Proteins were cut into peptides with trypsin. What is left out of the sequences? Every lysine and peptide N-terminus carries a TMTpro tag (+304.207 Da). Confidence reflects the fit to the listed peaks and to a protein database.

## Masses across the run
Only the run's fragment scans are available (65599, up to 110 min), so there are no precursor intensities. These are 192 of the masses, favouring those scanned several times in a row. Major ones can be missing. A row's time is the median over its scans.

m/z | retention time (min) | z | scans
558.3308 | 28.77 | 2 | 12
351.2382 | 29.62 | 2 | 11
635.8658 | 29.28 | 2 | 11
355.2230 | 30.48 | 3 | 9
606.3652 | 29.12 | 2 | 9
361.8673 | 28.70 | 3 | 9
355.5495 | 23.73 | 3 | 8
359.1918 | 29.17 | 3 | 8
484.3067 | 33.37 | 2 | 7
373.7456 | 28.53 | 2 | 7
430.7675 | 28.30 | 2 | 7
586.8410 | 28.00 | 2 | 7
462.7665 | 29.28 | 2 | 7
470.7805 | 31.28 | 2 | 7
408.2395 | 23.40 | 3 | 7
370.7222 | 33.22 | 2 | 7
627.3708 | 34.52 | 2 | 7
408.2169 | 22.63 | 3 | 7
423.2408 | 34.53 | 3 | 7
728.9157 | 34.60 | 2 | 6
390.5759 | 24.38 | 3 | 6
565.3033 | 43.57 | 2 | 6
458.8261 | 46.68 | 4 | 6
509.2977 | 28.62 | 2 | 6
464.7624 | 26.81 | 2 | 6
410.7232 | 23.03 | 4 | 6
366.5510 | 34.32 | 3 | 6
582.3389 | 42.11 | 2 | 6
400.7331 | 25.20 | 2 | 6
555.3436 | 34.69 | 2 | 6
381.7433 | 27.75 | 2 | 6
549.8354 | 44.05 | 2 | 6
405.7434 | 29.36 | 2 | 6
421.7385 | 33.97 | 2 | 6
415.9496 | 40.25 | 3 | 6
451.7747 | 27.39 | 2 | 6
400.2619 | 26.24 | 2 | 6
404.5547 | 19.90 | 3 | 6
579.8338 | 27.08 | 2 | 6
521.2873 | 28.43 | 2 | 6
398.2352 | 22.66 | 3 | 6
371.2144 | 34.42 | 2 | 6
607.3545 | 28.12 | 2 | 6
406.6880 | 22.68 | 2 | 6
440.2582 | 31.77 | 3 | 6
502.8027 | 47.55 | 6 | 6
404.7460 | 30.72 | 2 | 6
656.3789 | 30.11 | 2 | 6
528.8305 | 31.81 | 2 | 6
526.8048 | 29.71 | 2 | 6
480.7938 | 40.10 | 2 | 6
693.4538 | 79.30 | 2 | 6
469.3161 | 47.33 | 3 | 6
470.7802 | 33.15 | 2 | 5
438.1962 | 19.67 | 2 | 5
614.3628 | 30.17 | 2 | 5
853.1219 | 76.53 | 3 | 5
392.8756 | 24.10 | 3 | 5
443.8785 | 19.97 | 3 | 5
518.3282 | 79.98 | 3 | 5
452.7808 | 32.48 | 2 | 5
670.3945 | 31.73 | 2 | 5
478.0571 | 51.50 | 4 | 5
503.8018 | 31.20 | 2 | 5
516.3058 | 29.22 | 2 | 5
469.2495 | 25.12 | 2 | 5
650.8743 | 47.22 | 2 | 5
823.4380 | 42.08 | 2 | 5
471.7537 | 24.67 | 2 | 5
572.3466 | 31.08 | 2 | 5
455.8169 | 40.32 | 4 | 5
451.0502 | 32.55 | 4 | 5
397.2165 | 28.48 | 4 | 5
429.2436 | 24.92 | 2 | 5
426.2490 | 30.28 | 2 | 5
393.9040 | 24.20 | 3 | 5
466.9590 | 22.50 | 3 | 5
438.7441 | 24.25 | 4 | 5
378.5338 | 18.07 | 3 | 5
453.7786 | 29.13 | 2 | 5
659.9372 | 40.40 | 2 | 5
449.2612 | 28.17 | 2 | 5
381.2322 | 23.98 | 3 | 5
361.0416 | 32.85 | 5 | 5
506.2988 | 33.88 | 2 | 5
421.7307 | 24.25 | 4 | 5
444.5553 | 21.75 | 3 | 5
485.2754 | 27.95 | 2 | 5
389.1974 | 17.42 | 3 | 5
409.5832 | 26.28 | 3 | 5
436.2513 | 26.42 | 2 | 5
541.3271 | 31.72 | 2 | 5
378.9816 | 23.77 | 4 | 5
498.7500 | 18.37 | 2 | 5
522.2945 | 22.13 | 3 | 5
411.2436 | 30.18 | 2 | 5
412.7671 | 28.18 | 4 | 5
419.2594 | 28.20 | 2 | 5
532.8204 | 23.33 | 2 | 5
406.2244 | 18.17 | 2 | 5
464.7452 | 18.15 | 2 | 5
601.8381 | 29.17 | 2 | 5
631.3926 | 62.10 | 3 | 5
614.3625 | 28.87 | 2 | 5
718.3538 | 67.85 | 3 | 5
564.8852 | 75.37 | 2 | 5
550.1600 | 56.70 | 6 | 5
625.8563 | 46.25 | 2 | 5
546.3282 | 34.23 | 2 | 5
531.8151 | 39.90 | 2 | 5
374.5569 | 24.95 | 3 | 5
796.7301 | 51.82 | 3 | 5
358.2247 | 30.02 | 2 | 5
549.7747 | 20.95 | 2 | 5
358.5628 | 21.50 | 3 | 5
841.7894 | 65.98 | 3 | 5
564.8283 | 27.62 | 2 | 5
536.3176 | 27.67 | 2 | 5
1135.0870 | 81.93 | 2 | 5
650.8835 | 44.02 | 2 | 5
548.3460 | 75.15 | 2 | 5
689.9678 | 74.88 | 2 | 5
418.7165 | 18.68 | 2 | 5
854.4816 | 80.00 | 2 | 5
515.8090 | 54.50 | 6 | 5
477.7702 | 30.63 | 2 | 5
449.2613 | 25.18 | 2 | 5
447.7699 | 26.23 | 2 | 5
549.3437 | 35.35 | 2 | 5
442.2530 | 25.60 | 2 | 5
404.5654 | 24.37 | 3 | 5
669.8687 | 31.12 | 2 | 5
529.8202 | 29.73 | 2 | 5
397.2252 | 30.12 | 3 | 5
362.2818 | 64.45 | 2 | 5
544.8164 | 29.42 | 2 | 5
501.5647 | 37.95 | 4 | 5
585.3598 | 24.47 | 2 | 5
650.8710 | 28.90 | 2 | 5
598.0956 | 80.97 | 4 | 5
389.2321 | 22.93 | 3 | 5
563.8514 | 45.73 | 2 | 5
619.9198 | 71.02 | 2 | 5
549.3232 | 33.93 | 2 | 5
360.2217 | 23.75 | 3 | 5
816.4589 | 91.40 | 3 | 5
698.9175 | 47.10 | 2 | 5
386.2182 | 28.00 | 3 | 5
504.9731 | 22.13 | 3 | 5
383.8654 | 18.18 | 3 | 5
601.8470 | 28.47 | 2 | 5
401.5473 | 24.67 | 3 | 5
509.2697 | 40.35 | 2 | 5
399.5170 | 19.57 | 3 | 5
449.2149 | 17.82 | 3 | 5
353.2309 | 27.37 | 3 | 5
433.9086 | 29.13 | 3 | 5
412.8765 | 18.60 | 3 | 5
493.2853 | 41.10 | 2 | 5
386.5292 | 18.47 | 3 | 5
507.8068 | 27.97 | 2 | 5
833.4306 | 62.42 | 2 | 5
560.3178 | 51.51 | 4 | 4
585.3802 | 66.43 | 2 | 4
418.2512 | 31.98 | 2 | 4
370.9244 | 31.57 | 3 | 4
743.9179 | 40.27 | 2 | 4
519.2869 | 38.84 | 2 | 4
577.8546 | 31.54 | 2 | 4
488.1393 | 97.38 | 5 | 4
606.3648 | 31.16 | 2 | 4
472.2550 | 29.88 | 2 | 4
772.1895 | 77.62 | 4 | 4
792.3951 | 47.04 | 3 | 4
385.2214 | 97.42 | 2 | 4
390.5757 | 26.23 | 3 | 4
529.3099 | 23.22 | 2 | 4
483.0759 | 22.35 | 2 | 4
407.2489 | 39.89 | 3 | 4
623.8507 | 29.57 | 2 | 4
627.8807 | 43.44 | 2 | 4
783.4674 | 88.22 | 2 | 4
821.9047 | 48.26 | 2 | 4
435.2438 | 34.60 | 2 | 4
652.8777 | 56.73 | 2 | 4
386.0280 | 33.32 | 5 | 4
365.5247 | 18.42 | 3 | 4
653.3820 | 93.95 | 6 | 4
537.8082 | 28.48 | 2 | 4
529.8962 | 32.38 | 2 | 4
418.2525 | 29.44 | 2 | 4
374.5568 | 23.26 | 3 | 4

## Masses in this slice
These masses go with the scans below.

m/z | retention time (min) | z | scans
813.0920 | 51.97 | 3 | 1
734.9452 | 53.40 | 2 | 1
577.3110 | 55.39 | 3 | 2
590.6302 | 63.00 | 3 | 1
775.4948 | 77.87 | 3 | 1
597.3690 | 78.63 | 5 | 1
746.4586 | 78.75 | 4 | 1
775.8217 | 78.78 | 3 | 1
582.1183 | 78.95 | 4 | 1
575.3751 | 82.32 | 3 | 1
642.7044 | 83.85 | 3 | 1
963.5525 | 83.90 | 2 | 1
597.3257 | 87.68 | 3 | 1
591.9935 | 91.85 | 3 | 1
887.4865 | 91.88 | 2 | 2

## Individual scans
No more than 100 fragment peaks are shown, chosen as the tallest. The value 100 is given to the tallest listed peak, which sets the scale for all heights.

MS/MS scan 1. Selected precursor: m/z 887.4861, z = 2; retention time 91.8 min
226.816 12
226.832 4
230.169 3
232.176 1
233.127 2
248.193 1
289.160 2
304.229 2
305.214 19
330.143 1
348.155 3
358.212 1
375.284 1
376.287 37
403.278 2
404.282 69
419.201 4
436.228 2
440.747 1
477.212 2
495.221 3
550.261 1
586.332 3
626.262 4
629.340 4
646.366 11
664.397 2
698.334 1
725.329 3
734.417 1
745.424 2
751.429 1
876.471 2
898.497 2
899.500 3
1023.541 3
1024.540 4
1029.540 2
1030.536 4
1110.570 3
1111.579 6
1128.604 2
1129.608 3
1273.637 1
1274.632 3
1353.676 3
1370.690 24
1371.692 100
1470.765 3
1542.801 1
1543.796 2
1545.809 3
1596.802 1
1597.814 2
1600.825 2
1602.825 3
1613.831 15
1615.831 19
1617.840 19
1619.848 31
Matched peaks: [(404.282, "b1"), (376.287, "a1"), (1370.690, "y12"), (305.214, "tag ion"), (646.366, "y6"), (629.340, "y6-NH3"), (626.262, "int PYSFM"), (419.201, "y4-NH3"), (1110.570, "y10"), (725.329, "int PYSFMV"), (348.155, "int PYS"), (1023.541, "y9"), (495.221, "int PYSF"), (436.228, "y4"), (876.471, "y8"), (898.497, "b5"), (1029.540, "b6"), (1128.604, "b7"), (289.160, "y3"), (664.397, "b3"), (358.212, "int PIF"), (330.143, "int PYS-H2O"), (751.429, "b4"), (1273.637, "y11")]
ID: VPYSFMVPIFGGR
Estimated probability: 65%
Could also be: VPYSFMVPLFGGR [30%]

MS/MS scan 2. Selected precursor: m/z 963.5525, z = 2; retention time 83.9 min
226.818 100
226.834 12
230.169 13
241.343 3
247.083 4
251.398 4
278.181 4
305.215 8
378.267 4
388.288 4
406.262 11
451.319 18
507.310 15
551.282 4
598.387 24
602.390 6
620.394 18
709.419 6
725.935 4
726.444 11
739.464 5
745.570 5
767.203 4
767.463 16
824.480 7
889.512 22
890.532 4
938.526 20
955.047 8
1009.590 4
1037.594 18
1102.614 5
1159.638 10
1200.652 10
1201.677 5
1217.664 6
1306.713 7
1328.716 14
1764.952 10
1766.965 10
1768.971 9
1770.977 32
Matched peaks: [(598.387, "y2"), (889.512, "y4"), (938.526, "b6"), (451.319, "y1"), (1037.594, "b7"), (620.394, "b3"), (767.463, "b4"), (507.310, "b2"), (1328.716, "b9"), (726.444, "y3"), (406.262, "b1"), (1200.652, "b8"), (1159.638, "y7"), (955.047, "precursor-NH3 2+"), (305.215, "tag ion"), (824.480, "b5"), (1306.713, "y8"), (709.419, "y3-NH3"), (739.464, "a4"), (1102.614, "y6"), (378.267, "a1")]
ID: TTLFGNVYQFK
Estimated probability: 99%
Could also be: none

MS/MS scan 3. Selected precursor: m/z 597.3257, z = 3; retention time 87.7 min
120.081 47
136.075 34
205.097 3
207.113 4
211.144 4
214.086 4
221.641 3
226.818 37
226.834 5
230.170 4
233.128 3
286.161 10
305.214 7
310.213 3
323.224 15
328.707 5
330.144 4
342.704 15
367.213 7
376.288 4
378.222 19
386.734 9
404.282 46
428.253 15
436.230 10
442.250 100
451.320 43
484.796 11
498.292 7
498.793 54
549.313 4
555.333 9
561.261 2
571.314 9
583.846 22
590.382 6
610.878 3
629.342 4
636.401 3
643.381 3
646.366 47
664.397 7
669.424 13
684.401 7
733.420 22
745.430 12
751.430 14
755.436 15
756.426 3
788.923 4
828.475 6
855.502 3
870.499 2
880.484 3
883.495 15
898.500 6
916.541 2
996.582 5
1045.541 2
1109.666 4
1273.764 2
Matched peaks: [(646.366, "y6"), (120.081, "immonium F"), (404.282, "b1"), (136.075, "immonium Y"), (733.420, "b4-H2O"), (751.430, "b4"), (745.430, "y7"), (436.230, "y4"), (664.397, "b3"), (305.214, "tag ion"), (898.500, "b5"), (828.475, "y8-CH4SO"), (549.313, "y5"), (376.288, "a1"), (629.342, "y6-NH3"), (636.401, "a3"), (310.213, "int VPI"), (880.484, "b5-H2O"), (870.499, "a5"), (1045.541, "b6")]
ID: VPYSFM[Oxidation]VPIFGGR
Estimated probability: 65%
Could also be: VPYSFM[Oxidation]VPLFGGR [30%]

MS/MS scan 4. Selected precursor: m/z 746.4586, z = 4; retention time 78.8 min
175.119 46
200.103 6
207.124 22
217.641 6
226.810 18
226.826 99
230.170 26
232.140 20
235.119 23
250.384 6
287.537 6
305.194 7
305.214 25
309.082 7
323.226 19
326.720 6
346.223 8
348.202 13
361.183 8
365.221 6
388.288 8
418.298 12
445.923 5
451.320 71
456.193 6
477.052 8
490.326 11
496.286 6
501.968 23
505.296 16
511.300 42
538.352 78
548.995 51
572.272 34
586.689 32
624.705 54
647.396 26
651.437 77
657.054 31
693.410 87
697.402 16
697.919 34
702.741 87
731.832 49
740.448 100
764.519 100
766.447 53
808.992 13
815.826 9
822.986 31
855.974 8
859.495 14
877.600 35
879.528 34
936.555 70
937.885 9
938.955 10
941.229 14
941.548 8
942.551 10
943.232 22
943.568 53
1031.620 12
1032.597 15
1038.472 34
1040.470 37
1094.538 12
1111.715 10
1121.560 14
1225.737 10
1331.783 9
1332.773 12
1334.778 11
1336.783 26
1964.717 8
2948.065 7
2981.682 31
Matched peaks: [(764.519, "y4"), (702.741, "b12 3+"), (538.352, "y2"), (651.437, "y3"), (451.320, "y1"), (936.555, "b10 2+"), (624.705, "b10 3+"), (766.447, "b7 2+"), (548.995, "b8 3+"), (511.300, "b7 3+"), (877.600, "y5"), (697.919, "b6 2+"), (879.528, "b9 2+"), (586.689, "b9 3+"), (822.986, "b8 2+"), (657.054, "b11 3+"), (647.396, "b5 2+"), (305.214, "tag ion"), (235.119, "int PH"), (207.124, "int PH-CO"), (348.202, "int PHI"), (418.298, "b1"), (490.326, "b3 2+"), (1111.715, "y7"), (815.826, "b15 3+")]
ID: LEKWQTHLINPHIILSK
Estimated probability: 99%
Could also be: none

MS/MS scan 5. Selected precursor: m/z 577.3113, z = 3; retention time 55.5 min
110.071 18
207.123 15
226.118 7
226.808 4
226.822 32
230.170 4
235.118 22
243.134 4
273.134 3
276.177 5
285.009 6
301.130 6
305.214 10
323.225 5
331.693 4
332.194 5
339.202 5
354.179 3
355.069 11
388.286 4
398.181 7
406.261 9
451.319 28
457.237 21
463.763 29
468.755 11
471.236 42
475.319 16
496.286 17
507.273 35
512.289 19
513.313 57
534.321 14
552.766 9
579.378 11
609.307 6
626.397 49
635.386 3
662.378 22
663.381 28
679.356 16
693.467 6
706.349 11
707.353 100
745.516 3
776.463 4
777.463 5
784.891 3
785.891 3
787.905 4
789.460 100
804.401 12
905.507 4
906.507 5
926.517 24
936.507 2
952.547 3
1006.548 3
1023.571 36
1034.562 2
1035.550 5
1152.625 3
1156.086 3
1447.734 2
Matched peaks: [(789.460, "y6"), (707.353, "b4"), (513.313, "y4"), (626.397, "y5"), (471.236, "b6 2+"), (1023.571, "y8"), (507.273, "b2"), (463.763, "y7 2+"), (926.517, "y7"), (235.118, "int PH"), (512.289, "y8 2+"), (110.071, "immonium H"), (496.286, "y4-NH3"), (679.356, "a4"), (207.123, "int PH-CO"), (804.401, "b5"), (305.214, "tag ion"), (552.766, "b7 2+"), (398.181, "int PHY"), (226.118, "int PQ"), (301.130, "int HY"), (609.307, "b8 2+"), (339.202, "int LPQ"), (273.134, "int HY-CO"), (1006.548, "y8-NH3")]
ID: SDAEPHYLPQLR
Estimated probability: 99%
Could also be: none

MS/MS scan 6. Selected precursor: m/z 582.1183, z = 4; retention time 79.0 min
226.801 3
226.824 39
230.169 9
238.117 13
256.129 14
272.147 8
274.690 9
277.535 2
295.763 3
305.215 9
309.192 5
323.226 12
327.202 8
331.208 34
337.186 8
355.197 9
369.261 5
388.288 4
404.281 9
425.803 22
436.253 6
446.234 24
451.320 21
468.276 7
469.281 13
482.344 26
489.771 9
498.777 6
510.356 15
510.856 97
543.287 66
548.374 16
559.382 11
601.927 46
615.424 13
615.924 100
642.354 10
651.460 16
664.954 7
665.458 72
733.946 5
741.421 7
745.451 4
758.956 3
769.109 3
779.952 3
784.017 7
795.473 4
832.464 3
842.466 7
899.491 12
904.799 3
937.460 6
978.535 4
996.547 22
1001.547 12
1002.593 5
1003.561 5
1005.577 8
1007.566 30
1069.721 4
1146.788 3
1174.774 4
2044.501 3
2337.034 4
Matched peaks: [(615.924, "b6 2+"), (510.856, "b4 2+"), (665.458, "b7 2+"), (543.287, "y5"), (331.208, "y3"), (482.344, "b3 2+"), (446.234, "y4"), (996.547, "y10"), (425.803, "b2 2+"), (256.129, "int PGT"), (238.117, "int PGT-H2O"), (899.491, "y9"), (559.382, "b5 2+"), (642.354, "y6"), (305.215, "tag ion"), (355.197, "int VPGT"), (489.771, "y10-H2O 2+"), (272.147, "y5 2+"), (741.421, "y7"), (842.466, "y8"), (784.017, "b10-H2O 2+"), (498.777, "y10 2+"), (369.261, "b1 2+"), (978.535, "y10-H2O")]
ID: KLLGPIVPGTVVPN[Deamidated]GVR
Estimated probability: 99%
Could also be: none

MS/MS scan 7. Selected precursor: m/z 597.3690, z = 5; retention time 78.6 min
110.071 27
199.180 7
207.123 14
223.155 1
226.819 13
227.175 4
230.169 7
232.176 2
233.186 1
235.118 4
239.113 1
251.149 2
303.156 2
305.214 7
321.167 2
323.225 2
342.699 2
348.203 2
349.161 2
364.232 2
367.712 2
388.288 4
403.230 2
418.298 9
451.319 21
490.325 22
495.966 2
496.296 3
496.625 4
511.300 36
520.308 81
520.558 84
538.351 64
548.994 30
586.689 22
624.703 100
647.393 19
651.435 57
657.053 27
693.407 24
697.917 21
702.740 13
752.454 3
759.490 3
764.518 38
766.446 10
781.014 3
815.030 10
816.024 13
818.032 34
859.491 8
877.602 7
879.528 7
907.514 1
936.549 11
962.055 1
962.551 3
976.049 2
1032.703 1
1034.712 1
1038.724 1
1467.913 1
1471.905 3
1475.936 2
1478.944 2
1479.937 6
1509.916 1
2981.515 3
Same neutral mass as scan 4, in a different charge state and at about the same time. Recurring here: scan 4's b10 3+, b11 3+, b12 3+, y1, y2, y3, y4 and y5.
Matched peaks: [(624.703, "b10 3+"), (538.351, "y2"), (651.435, "y3"), (764.518, "y4"), (511.300, "b7 3+"), (548.994, "b8 3+"), (110.071, "immonium H"), (657.053, "b11 3+"), (586.689, "b9 3+"), (490.325, "b3 2+"), (451.319, "y1"), (697.917, "b6 2+"), (647.393, "b5 2+"), (207.123, "int PH-CO"), (702.740, "b12 3+"), (936.549, "b10 2+"), (766.446, "b7 2+"), (418.298, "b1"), (879.528, "b9 2+"), (199.180, "int LI-CO"), (877.602, "y5"), (305.214, "tag ion"), (235.118, "int PH"), (227.175, "int LI"), (349.161, "int NPH"), (364.232, "int HLI"), (348.203, "int PHI"), (251.149, "int HL"), (239.113, "int TH"), (223.155, "int HL-CO")]
ID: LEKWQTHLINPHIILSK
Estimated probability: 99%
Could also be: none

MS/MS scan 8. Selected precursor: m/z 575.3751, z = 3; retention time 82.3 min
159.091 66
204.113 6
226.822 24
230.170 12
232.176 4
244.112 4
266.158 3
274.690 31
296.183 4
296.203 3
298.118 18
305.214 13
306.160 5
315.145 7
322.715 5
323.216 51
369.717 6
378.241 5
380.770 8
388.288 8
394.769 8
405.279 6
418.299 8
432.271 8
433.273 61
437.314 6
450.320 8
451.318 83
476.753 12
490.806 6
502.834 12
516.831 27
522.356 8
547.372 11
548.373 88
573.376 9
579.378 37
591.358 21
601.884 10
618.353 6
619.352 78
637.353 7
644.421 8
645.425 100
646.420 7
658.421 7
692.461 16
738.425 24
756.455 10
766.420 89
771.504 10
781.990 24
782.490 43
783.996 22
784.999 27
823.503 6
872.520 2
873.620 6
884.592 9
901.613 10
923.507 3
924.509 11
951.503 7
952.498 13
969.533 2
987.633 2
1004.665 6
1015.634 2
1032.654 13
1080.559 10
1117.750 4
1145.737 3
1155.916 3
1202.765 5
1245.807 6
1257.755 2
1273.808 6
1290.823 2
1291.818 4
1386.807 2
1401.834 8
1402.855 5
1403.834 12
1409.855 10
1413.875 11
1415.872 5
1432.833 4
Matched peaks: [(451.318, "y1"), (579.378, "y3"), (516.831, "b6 2+"), (692.461, "y4"), (305.214, "tag ion"), (1032.654, "b6"), (601.884, "b8 2+"), (771.504, "b4-NH3"), (901.613, "b5"), (884.592, "b5-NH3"), (573.376, "b7 2+"), (394.769, "b4 2+"), (522.356, "y2"), (658.421, "b3-NH3"), (1004.665, "a6"), (823.503, "y5"), (1245.807, "a9"), (873.620, "a5"), (1273.808, "b9"), (1202.765, "b8"), (1117.750, "a7"), (1145.737, "b7"), (1015.634, "b6-NH3")]
ID: RTLLLMLGAK
Estimated probability: 99%
Could also be: none

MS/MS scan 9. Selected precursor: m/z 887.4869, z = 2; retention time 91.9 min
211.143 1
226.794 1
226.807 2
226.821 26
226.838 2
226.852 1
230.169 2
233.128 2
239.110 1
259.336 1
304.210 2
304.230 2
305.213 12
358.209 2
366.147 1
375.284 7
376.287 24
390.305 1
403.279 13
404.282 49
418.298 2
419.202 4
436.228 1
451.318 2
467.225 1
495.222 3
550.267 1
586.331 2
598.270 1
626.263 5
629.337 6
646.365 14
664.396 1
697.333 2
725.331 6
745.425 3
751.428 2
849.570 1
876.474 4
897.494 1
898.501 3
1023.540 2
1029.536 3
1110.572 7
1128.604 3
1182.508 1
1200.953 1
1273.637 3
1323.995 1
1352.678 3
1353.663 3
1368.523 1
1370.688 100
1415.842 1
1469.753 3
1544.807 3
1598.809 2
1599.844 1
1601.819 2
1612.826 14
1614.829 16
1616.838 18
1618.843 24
Matched peaks: [(1370.688, "y12"), (404.282, "b1"), (376.287, "a1"), (646.365, "y6"), (305.213, "tag ion"), (1110.572, "y10"), (629.337, "y6-NH3"), (725.331, "int PYSFMV"), (626.263, "int PYSFM"), (876.474, "y8"), (419.202, "y4-NH3"), (1128.604, "b7"), (1352.678, "y12-H2O"), (1353.663, "y12-NH3"), (495.222, "int PYSF"), (898.501, "b5"), (1273.637, "y11"), (1029.536, "b6"), (1023.540, "y9"), (358.209, "int PIF"), (751.428, "b4"), (664.396, "b3"), (1599.844, "b12"), (366.147, "int SFM"), (211.143, "int PI"), (436.228, "y4")]
ID: VPYSFMVPIFGGR
Estimated probability: 65%
Could also be: VPYSFMVPLFGGR [30%]

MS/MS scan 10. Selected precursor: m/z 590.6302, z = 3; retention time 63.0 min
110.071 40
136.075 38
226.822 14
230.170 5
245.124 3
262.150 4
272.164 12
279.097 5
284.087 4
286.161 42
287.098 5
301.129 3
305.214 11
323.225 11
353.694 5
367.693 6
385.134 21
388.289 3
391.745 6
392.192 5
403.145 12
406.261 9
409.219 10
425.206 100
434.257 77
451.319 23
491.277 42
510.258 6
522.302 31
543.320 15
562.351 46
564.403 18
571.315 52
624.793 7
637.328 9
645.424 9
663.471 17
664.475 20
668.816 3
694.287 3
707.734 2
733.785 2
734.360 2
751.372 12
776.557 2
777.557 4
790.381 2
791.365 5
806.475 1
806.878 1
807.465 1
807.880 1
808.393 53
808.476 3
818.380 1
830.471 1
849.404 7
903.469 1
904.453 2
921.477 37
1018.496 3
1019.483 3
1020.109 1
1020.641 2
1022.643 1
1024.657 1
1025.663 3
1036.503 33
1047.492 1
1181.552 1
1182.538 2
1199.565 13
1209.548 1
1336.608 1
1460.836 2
Matched peaks: [(425.206, "b4 2+"), (434.257, "b1"), (808.393, "y7"), (571.315, "b2"), (286.161, "b2 2+"), (110.071, "immonium H"), (136.075, "immonium Y"), (921.477, "y8"), (1036.503, "y9"), (522.302, "y4"), (543.320, "a2"), (1199.565, "y10"), (751.372, "y6"), (305.214, "tag ion"), (409.219, "y3"), (406.261, "a1"), (637.328, "y5"), (624.793, "b8 2+"), (849.404, "b4"), (510.258, "b6 2+"), (367.693, "b3 2+"), (279.097, "int YD"), (392.192, "y3-NH3"), (287.098, "int GND"), (791.365, "y7-NH3"), (262.150, "y2"), (245.124, "y2-NH3"), (1019.483, "y9-NH3"), (668.816, "y11 2+"), (301.129, "int HY"), (1018.496, "y9-H2O"), (904.453, "y8-NH3"), (1182.538, "y10-NH3"), (790.381, "y7-H2O"), (1181.552, "y10-H2O"), (903.469, "y8-H2O")]
ID: EHYDLGNDLFSR
Estimated probability: 99%
Could also be: none

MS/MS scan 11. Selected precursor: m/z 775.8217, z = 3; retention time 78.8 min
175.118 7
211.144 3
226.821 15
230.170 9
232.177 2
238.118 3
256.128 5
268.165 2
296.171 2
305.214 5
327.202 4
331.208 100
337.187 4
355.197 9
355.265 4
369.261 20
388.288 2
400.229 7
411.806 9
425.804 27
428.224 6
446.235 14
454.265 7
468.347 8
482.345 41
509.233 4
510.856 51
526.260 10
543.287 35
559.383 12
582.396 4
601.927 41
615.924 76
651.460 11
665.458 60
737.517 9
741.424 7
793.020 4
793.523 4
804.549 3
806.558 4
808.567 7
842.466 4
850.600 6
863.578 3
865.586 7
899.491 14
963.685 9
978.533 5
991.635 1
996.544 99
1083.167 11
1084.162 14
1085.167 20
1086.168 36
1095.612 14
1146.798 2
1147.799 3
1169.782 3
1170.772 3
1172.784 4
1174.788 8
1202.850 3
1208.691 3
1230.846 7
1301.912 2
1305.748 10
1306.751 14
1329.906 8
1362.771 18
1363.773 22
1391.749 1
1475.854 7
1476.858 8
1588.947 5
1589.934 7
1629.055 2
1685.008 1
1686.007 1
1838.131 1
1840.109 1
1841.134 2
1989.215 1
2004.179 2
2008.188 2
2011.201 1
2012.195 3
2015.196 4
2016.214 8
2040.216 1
The same neutral mass as scan 6, in a different charge state and at about the same time. The peaks in common include scan 6's b7 2+, y3, y4, y5, y7, y8, y9 and y10.
Matched peaks: [(331.208, "y3"), (996.544, "y10"), (615.924, "b6 2+"), (665.458, "b7 2+"), (510.856, "b4 2+"), (482.345, "b3 2+"), (543.287, "y5"), (425.804, "b2 2+"), (1363.773, "y14 iso1"), (369.261, "b1 2+"), (1362.771, "y14"), (1095.612, "y11"), (899.491, "y9"), (1306.751, "y13 iso1"), (446.235, "y4"), (559.383, "b5 2+"), (526.260, "y5-NH3"), (1305.748, "y13"), (355.197, "int VPGT"), (963.685, "b3"), (737.517, "b1"), (1476.858, "y15 iso1"), (1329.906, "b7"), (175.118, "y1"), (454.265, "int PGTVV"), (1230.846, "b6"), (1475.854, "y15"), (741.424, "y7"), (428.224, "y4-H2O"), (850.600, "b2"), (305.214, "tag ion"), (256.128, "int PGT"), (1588.947, "y16"), (978.533, "y10-H2O"), (842.466, "y8"), (793.523, "b10 2+ iso1"), (793.020, "b10 2+"), (238.118, "int PGT-H2O"), (1202.850, "a6"), (211.144, "int PI"), (1208.691, "y12"), (1301.912, "a7"), (268.165, "int LGP")]
ID: KLLGPIVPGTVVPN[Deamidated]GVR
Estimated probability: 99%
Could also be: none

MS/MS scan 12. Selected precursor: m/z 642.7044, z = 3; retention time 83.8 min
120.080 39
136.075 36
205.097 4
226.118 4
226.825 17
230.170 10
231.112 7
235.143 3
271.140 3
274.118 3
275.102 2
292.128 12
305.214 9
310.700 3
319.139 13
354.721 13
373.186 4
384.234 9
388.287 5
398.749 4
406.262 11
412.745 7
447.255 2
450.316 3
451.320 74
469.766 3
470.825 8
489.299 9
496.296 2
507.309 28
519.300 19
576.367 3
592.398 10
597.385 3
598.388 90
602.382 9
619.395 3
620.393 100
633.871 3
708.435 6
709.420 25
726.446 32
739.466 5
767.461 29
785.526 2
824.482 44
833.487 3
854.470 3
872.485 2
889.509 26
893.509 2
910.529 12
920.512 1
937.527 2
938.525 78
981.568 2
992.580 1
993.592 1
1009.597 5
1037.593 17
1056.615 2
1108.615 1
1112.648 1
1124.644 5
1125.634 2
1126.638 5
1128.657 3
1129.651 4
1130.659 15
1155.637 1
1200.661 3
Same neutral mass as scan 2, in a different charge state and at about the same time. Recurring here: that scan's b5, b6, b7, b8, y1, y2, y3 and y4.
Matched peaks: [(620.393, "b3"), (598.388, "y2"), (938.525, "b6"), (451.320, "y1"), (824.482, "b5"), (120.080, "immonium F"), (136.075, "immonium Y"), (726.446, "y3"), (767.461, "b4"), (507.309, "b2"), (889.509, "y4"), (709.420, "y3-NH3"), (1037.593, "b7"), (319.139, "int FGN"), (910.529, "a6"), (292.128, "int YQ"), (406.262, "b1"), (592.398, "a3"), (489.299, "b2-H2O"), (305.214, "tag ion"), (602.382, "b3-H2O"), (708.435, "y3-H2O"), (1009.597, "a7"), (739.466, "a4"), (205.097, "int FG"), (271.140, "int GNV"), (1200.661, "b8"), (872.485, "y4-NH3"), (920.512, "b6-H2O")]
ID: TTLFGNVYQFK
Estimated probability: 99%
Could also be: none

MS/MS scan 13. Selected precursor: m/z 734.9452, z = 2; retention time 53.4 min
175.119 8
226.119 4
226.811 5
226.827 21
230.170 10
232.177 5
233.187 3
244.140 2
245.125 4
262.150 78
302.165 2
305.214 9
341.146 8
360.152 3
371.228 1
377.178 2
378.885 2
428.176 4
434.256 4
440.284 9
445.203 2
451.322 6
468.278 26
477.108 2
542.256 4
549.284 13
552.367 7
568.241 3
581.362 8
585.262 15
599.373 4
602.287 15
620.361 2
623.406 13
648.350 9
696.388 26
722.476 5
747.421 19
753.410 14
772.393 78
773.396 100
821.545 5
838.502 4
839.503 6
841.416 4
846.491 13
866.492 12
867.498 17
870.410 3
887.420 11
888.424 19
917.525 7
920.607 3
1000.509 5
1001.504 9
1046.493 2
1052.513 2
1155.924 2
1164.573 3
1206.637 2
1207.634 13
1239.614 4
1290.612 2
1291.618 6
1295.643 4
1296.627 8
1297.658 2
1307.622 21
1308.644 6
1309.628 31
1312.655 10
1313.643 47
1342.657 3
Matched peaks: [(747.421, "b4"), (846.491, "b5"), (623.406, "y3"), (549.284, "b2"), (305.214, "tag ion"), (648.350, "b3"), (552.367, "y2"), (917.525, "b6"), (451.322, "y1"), (722.476, "y4"), (821.545, "y5"), (434.256, "b1"), (920.607, "y6"), (620.361, "a3")]
ID: EDVVVATK
Estimated probability: 90%
Could also be: none

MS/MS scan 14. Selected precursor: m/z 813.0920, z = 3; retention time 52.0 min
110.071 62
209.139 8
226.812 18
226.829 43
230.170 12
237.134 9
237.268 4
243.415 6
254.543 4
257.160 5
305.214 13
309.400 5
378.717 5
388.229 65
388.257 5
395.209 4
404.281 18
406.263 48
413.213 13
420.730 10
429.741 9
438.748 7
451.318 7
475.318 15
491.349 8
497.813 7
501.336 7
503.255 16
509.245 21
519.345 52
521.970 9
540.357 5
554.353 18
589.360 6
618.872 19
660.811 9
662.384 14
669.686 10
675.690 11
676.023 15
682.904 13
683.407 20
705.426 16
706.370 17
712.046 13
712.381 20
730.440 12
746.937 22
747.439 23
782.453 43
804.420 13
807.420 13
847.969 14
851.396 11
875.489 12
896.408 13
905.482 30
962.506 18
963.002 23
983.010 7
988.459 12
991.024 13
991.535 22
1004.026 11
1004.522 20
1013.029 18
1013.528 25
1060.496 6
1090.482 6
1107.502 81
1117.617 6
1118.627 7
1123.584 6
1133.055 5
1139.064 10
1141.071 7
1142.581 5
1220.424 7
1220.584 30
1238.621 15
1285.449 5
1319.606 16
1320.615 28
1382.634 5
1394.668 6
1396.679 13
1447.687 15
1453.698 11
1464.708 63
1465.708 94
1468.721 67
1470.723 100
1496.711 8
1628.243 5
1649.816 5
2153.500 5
Matched peaks: [(110.071, "immonium H"), (782.453, "b8 2+"), (905.482, "b10 2+"), (1013.528, "b12 2+ iso1"), (963.002, "b11 2+ iso1"), (747.439, "b7 2+ iso1"), (746.937, "b7 2+"), (1004.522, "b12-NH3 2+"), (683.407, "b6 2+ iso1"), (618.872, "b5 2+"), (1013.029, "b12 2+"), (962.506, "b11 2+"), (554.353, "b4 2+"), (847.969, "b9 2+"), (305.214, "tag ion"), (682.904, "b6 2+"), (413.213, "y4"), (807.420, "precursor-NH3 3+"), (1004.026, "b12-H2O 2+"), (497.813, "b3 2+")]
ID: QKELEQQAMDNTHVGT
Estimated probability: 99%
Could also be: none
Likely also present: TLPNYTEDNVR (2+, m/z 813.43): y3 388.229, y4 503.255, b2 519.345, b4 730.440, y7 896.408, y9 1107.502, y10 1220.584, b8 1238.621

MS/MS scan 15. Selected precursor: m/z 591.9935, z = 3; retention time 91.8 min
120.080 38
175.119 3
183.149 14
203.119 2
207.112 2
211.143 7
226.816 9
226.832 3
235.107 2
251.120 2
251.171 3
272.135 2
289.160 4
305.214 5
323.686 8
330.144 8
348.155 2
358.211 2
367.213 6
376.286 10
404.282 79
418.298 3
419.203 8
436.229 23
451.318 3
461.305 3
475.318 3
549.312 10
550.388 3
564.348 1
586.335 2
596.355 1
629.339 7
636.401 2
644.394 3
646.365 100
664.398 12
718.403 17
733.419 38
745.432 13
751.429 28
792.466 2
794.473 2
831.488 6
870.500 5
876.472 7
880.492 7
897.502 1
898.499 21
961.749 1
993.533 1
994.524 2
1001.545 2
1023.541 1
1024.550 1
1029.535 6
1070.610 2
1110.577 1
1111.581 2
Matched peaks: [(646.365, "y6"), (404.282, "b1"), (120.080, "immonium F"), (733.419, "b4-H2O"), (751.429, "b4"), (436.229, "y4"), (898.499, "b5"), (183.149, "int PI-CO"), (745.432, "y7"), (664.398, "b3"), (549.312, "y5"), (376.286, "a1"), (330.144, "int PYS-H2O"), (323.686, "y6 2+"), (419.203, "y4-NH3"), (211.143, "int PI"), (880.492, "b5-H2O"), (629.339, "y6-NH3"), (876.472, "y8"), (1029.535, "b6"), (305.214, "tag ion"), (870.500, "a5"), (289.160, "y3"), (175.119, "y1"), (272.135, "y3-NH3"), (636.401, "a3"), (358.211, "int PIF"), (235.107, "int SF"), (207.112, "int SF-CO"), (348.155, "int PYS"), (1111.581, "y10 iso1"), (1001.545, "a6"), (1110.577, "y10"), (1024.550, "y9 iso1"), (1023.541, "y9")]
ID: VPYSFMVPIFGGR
Estimated probability: 65%
Could also be: VPYSFMVPLFGGR [30%]

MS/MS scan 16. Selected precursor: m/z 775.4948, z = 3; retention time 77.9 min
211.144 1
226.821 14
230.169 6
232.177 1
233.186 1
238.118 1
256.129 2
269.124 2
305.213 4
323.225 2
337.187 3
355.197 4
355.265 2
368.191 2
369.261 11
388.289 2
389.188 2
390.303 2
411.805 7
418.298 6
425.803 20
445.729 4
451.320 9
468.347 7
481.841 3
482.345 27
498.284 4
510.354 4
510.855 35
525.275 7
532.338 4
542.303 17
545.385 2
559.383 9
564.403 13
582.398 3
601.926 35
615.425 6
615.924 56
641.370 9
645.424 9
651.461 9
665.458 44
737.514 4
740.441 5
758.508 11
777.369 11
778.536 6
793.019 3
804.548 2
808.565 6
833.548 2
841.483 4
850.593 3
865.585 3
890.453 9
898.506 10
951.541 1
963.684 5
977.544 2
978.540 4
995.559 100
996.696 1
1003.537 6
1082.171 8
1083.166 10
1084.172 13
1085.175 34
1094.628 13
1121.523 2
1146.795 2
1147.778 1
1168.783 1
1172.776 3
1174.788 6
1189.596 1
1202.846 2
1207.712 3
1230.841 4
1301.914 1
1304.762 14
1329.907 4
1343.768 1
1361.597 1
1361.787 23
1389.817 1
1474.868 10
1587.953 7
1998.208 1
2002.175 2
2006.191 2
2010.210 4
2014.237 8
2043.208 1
Compared with scan 11, the neutral mass is about 0.98 Da lighter. The peaks in common include scan 11's b3 2+, b4 2+, b5 2+, b6, b6 2+, b7, b7 2+ and b10 2+. Shifted by that mass: that scan's y5 to 542.303, y7 to 740.441, y8 to 841.483, y9 to 898.506, y10 to 995.559.
Matched peaks: [(995.559, "y10"), (615.924, "b6 2+"), (665.458, "b7 2+"), (510.855, "b4 2+"), (482.345, "b3 2+"), (1361.787, "y14"), (425.803, "b2 2+"), (542.303, "y5"), (1304.762, "y13"), (1094.628, "y11"), (369.261, "b1 2+"), (898.506, "y9"), (1474.868, "y15"), (559.383, "b5 2+"), (641.370, "y6"), (525.275, "y5-NH3"), (1587.953, "y16"), (963.684, "b3"), (740.441, "y7"), (841.483, "y8"), (355.197, "int VPGT"), (498.284, "y10 2+"), (1329.907, "b7"), (978.540, "y10-NH3"), (1230.841, "b6"), (305.213, "tag ion"), (737.514, "b1"), (1207.712, "y12"), (850.593, "b2"), (793.019, "b10 2+"), (256.129, "int PGT"), (833.548, "b11-H2O 2+"), (1202.846, "a6"), (368.191, "int VPNG"), (977.544, "y10-H2O"), (269.124, "int PNG"), (1301.914, "a7"), (1343.768, "y14-H2O"), (211.144, "int PI"), (238.118, "int PGT-H2O")]
ID: KLLGPIVPGTVVPNGVR
Estimated probability: 99%
Could also be: none

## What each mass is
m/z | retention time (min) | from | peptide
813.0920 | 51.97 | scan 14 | QKELEQQAMDNTHVGT
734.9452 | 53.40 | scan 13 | EDVVVATK
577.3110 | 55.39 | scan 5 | SDAEPHYLPQLR
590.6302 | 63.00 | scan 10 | EHYDLGNDLFSR
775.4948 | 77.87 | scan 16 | KLLGPIVPGTVVPNGVR
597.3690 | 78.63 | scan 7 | LEKWQTHLINPHIILSK
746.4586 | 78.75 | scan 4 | LEKWQTHLINPHIILSK
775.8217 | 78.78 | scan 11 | KLLGPIVPGTVVPN[Deamidated]GVR
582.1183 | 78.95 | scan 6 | KLLGPIVPGTVVPN[Deamidated]GVR
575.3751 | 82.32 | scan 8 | RTLLLMLGAK
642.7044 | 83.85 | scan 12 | TTLFGNVYQFK
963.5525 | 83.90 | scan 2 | TTLFGNVYQFK
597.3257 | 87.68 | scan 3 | VPYSFM[Oxidation]VPIFGGR (I or L uncertain)
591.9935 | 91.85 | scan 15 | VPYSFMVPIFGGR (I or L uncertain)
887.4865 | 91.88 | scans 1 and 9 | VPYSFMVPIFGGR (I or L uncertain)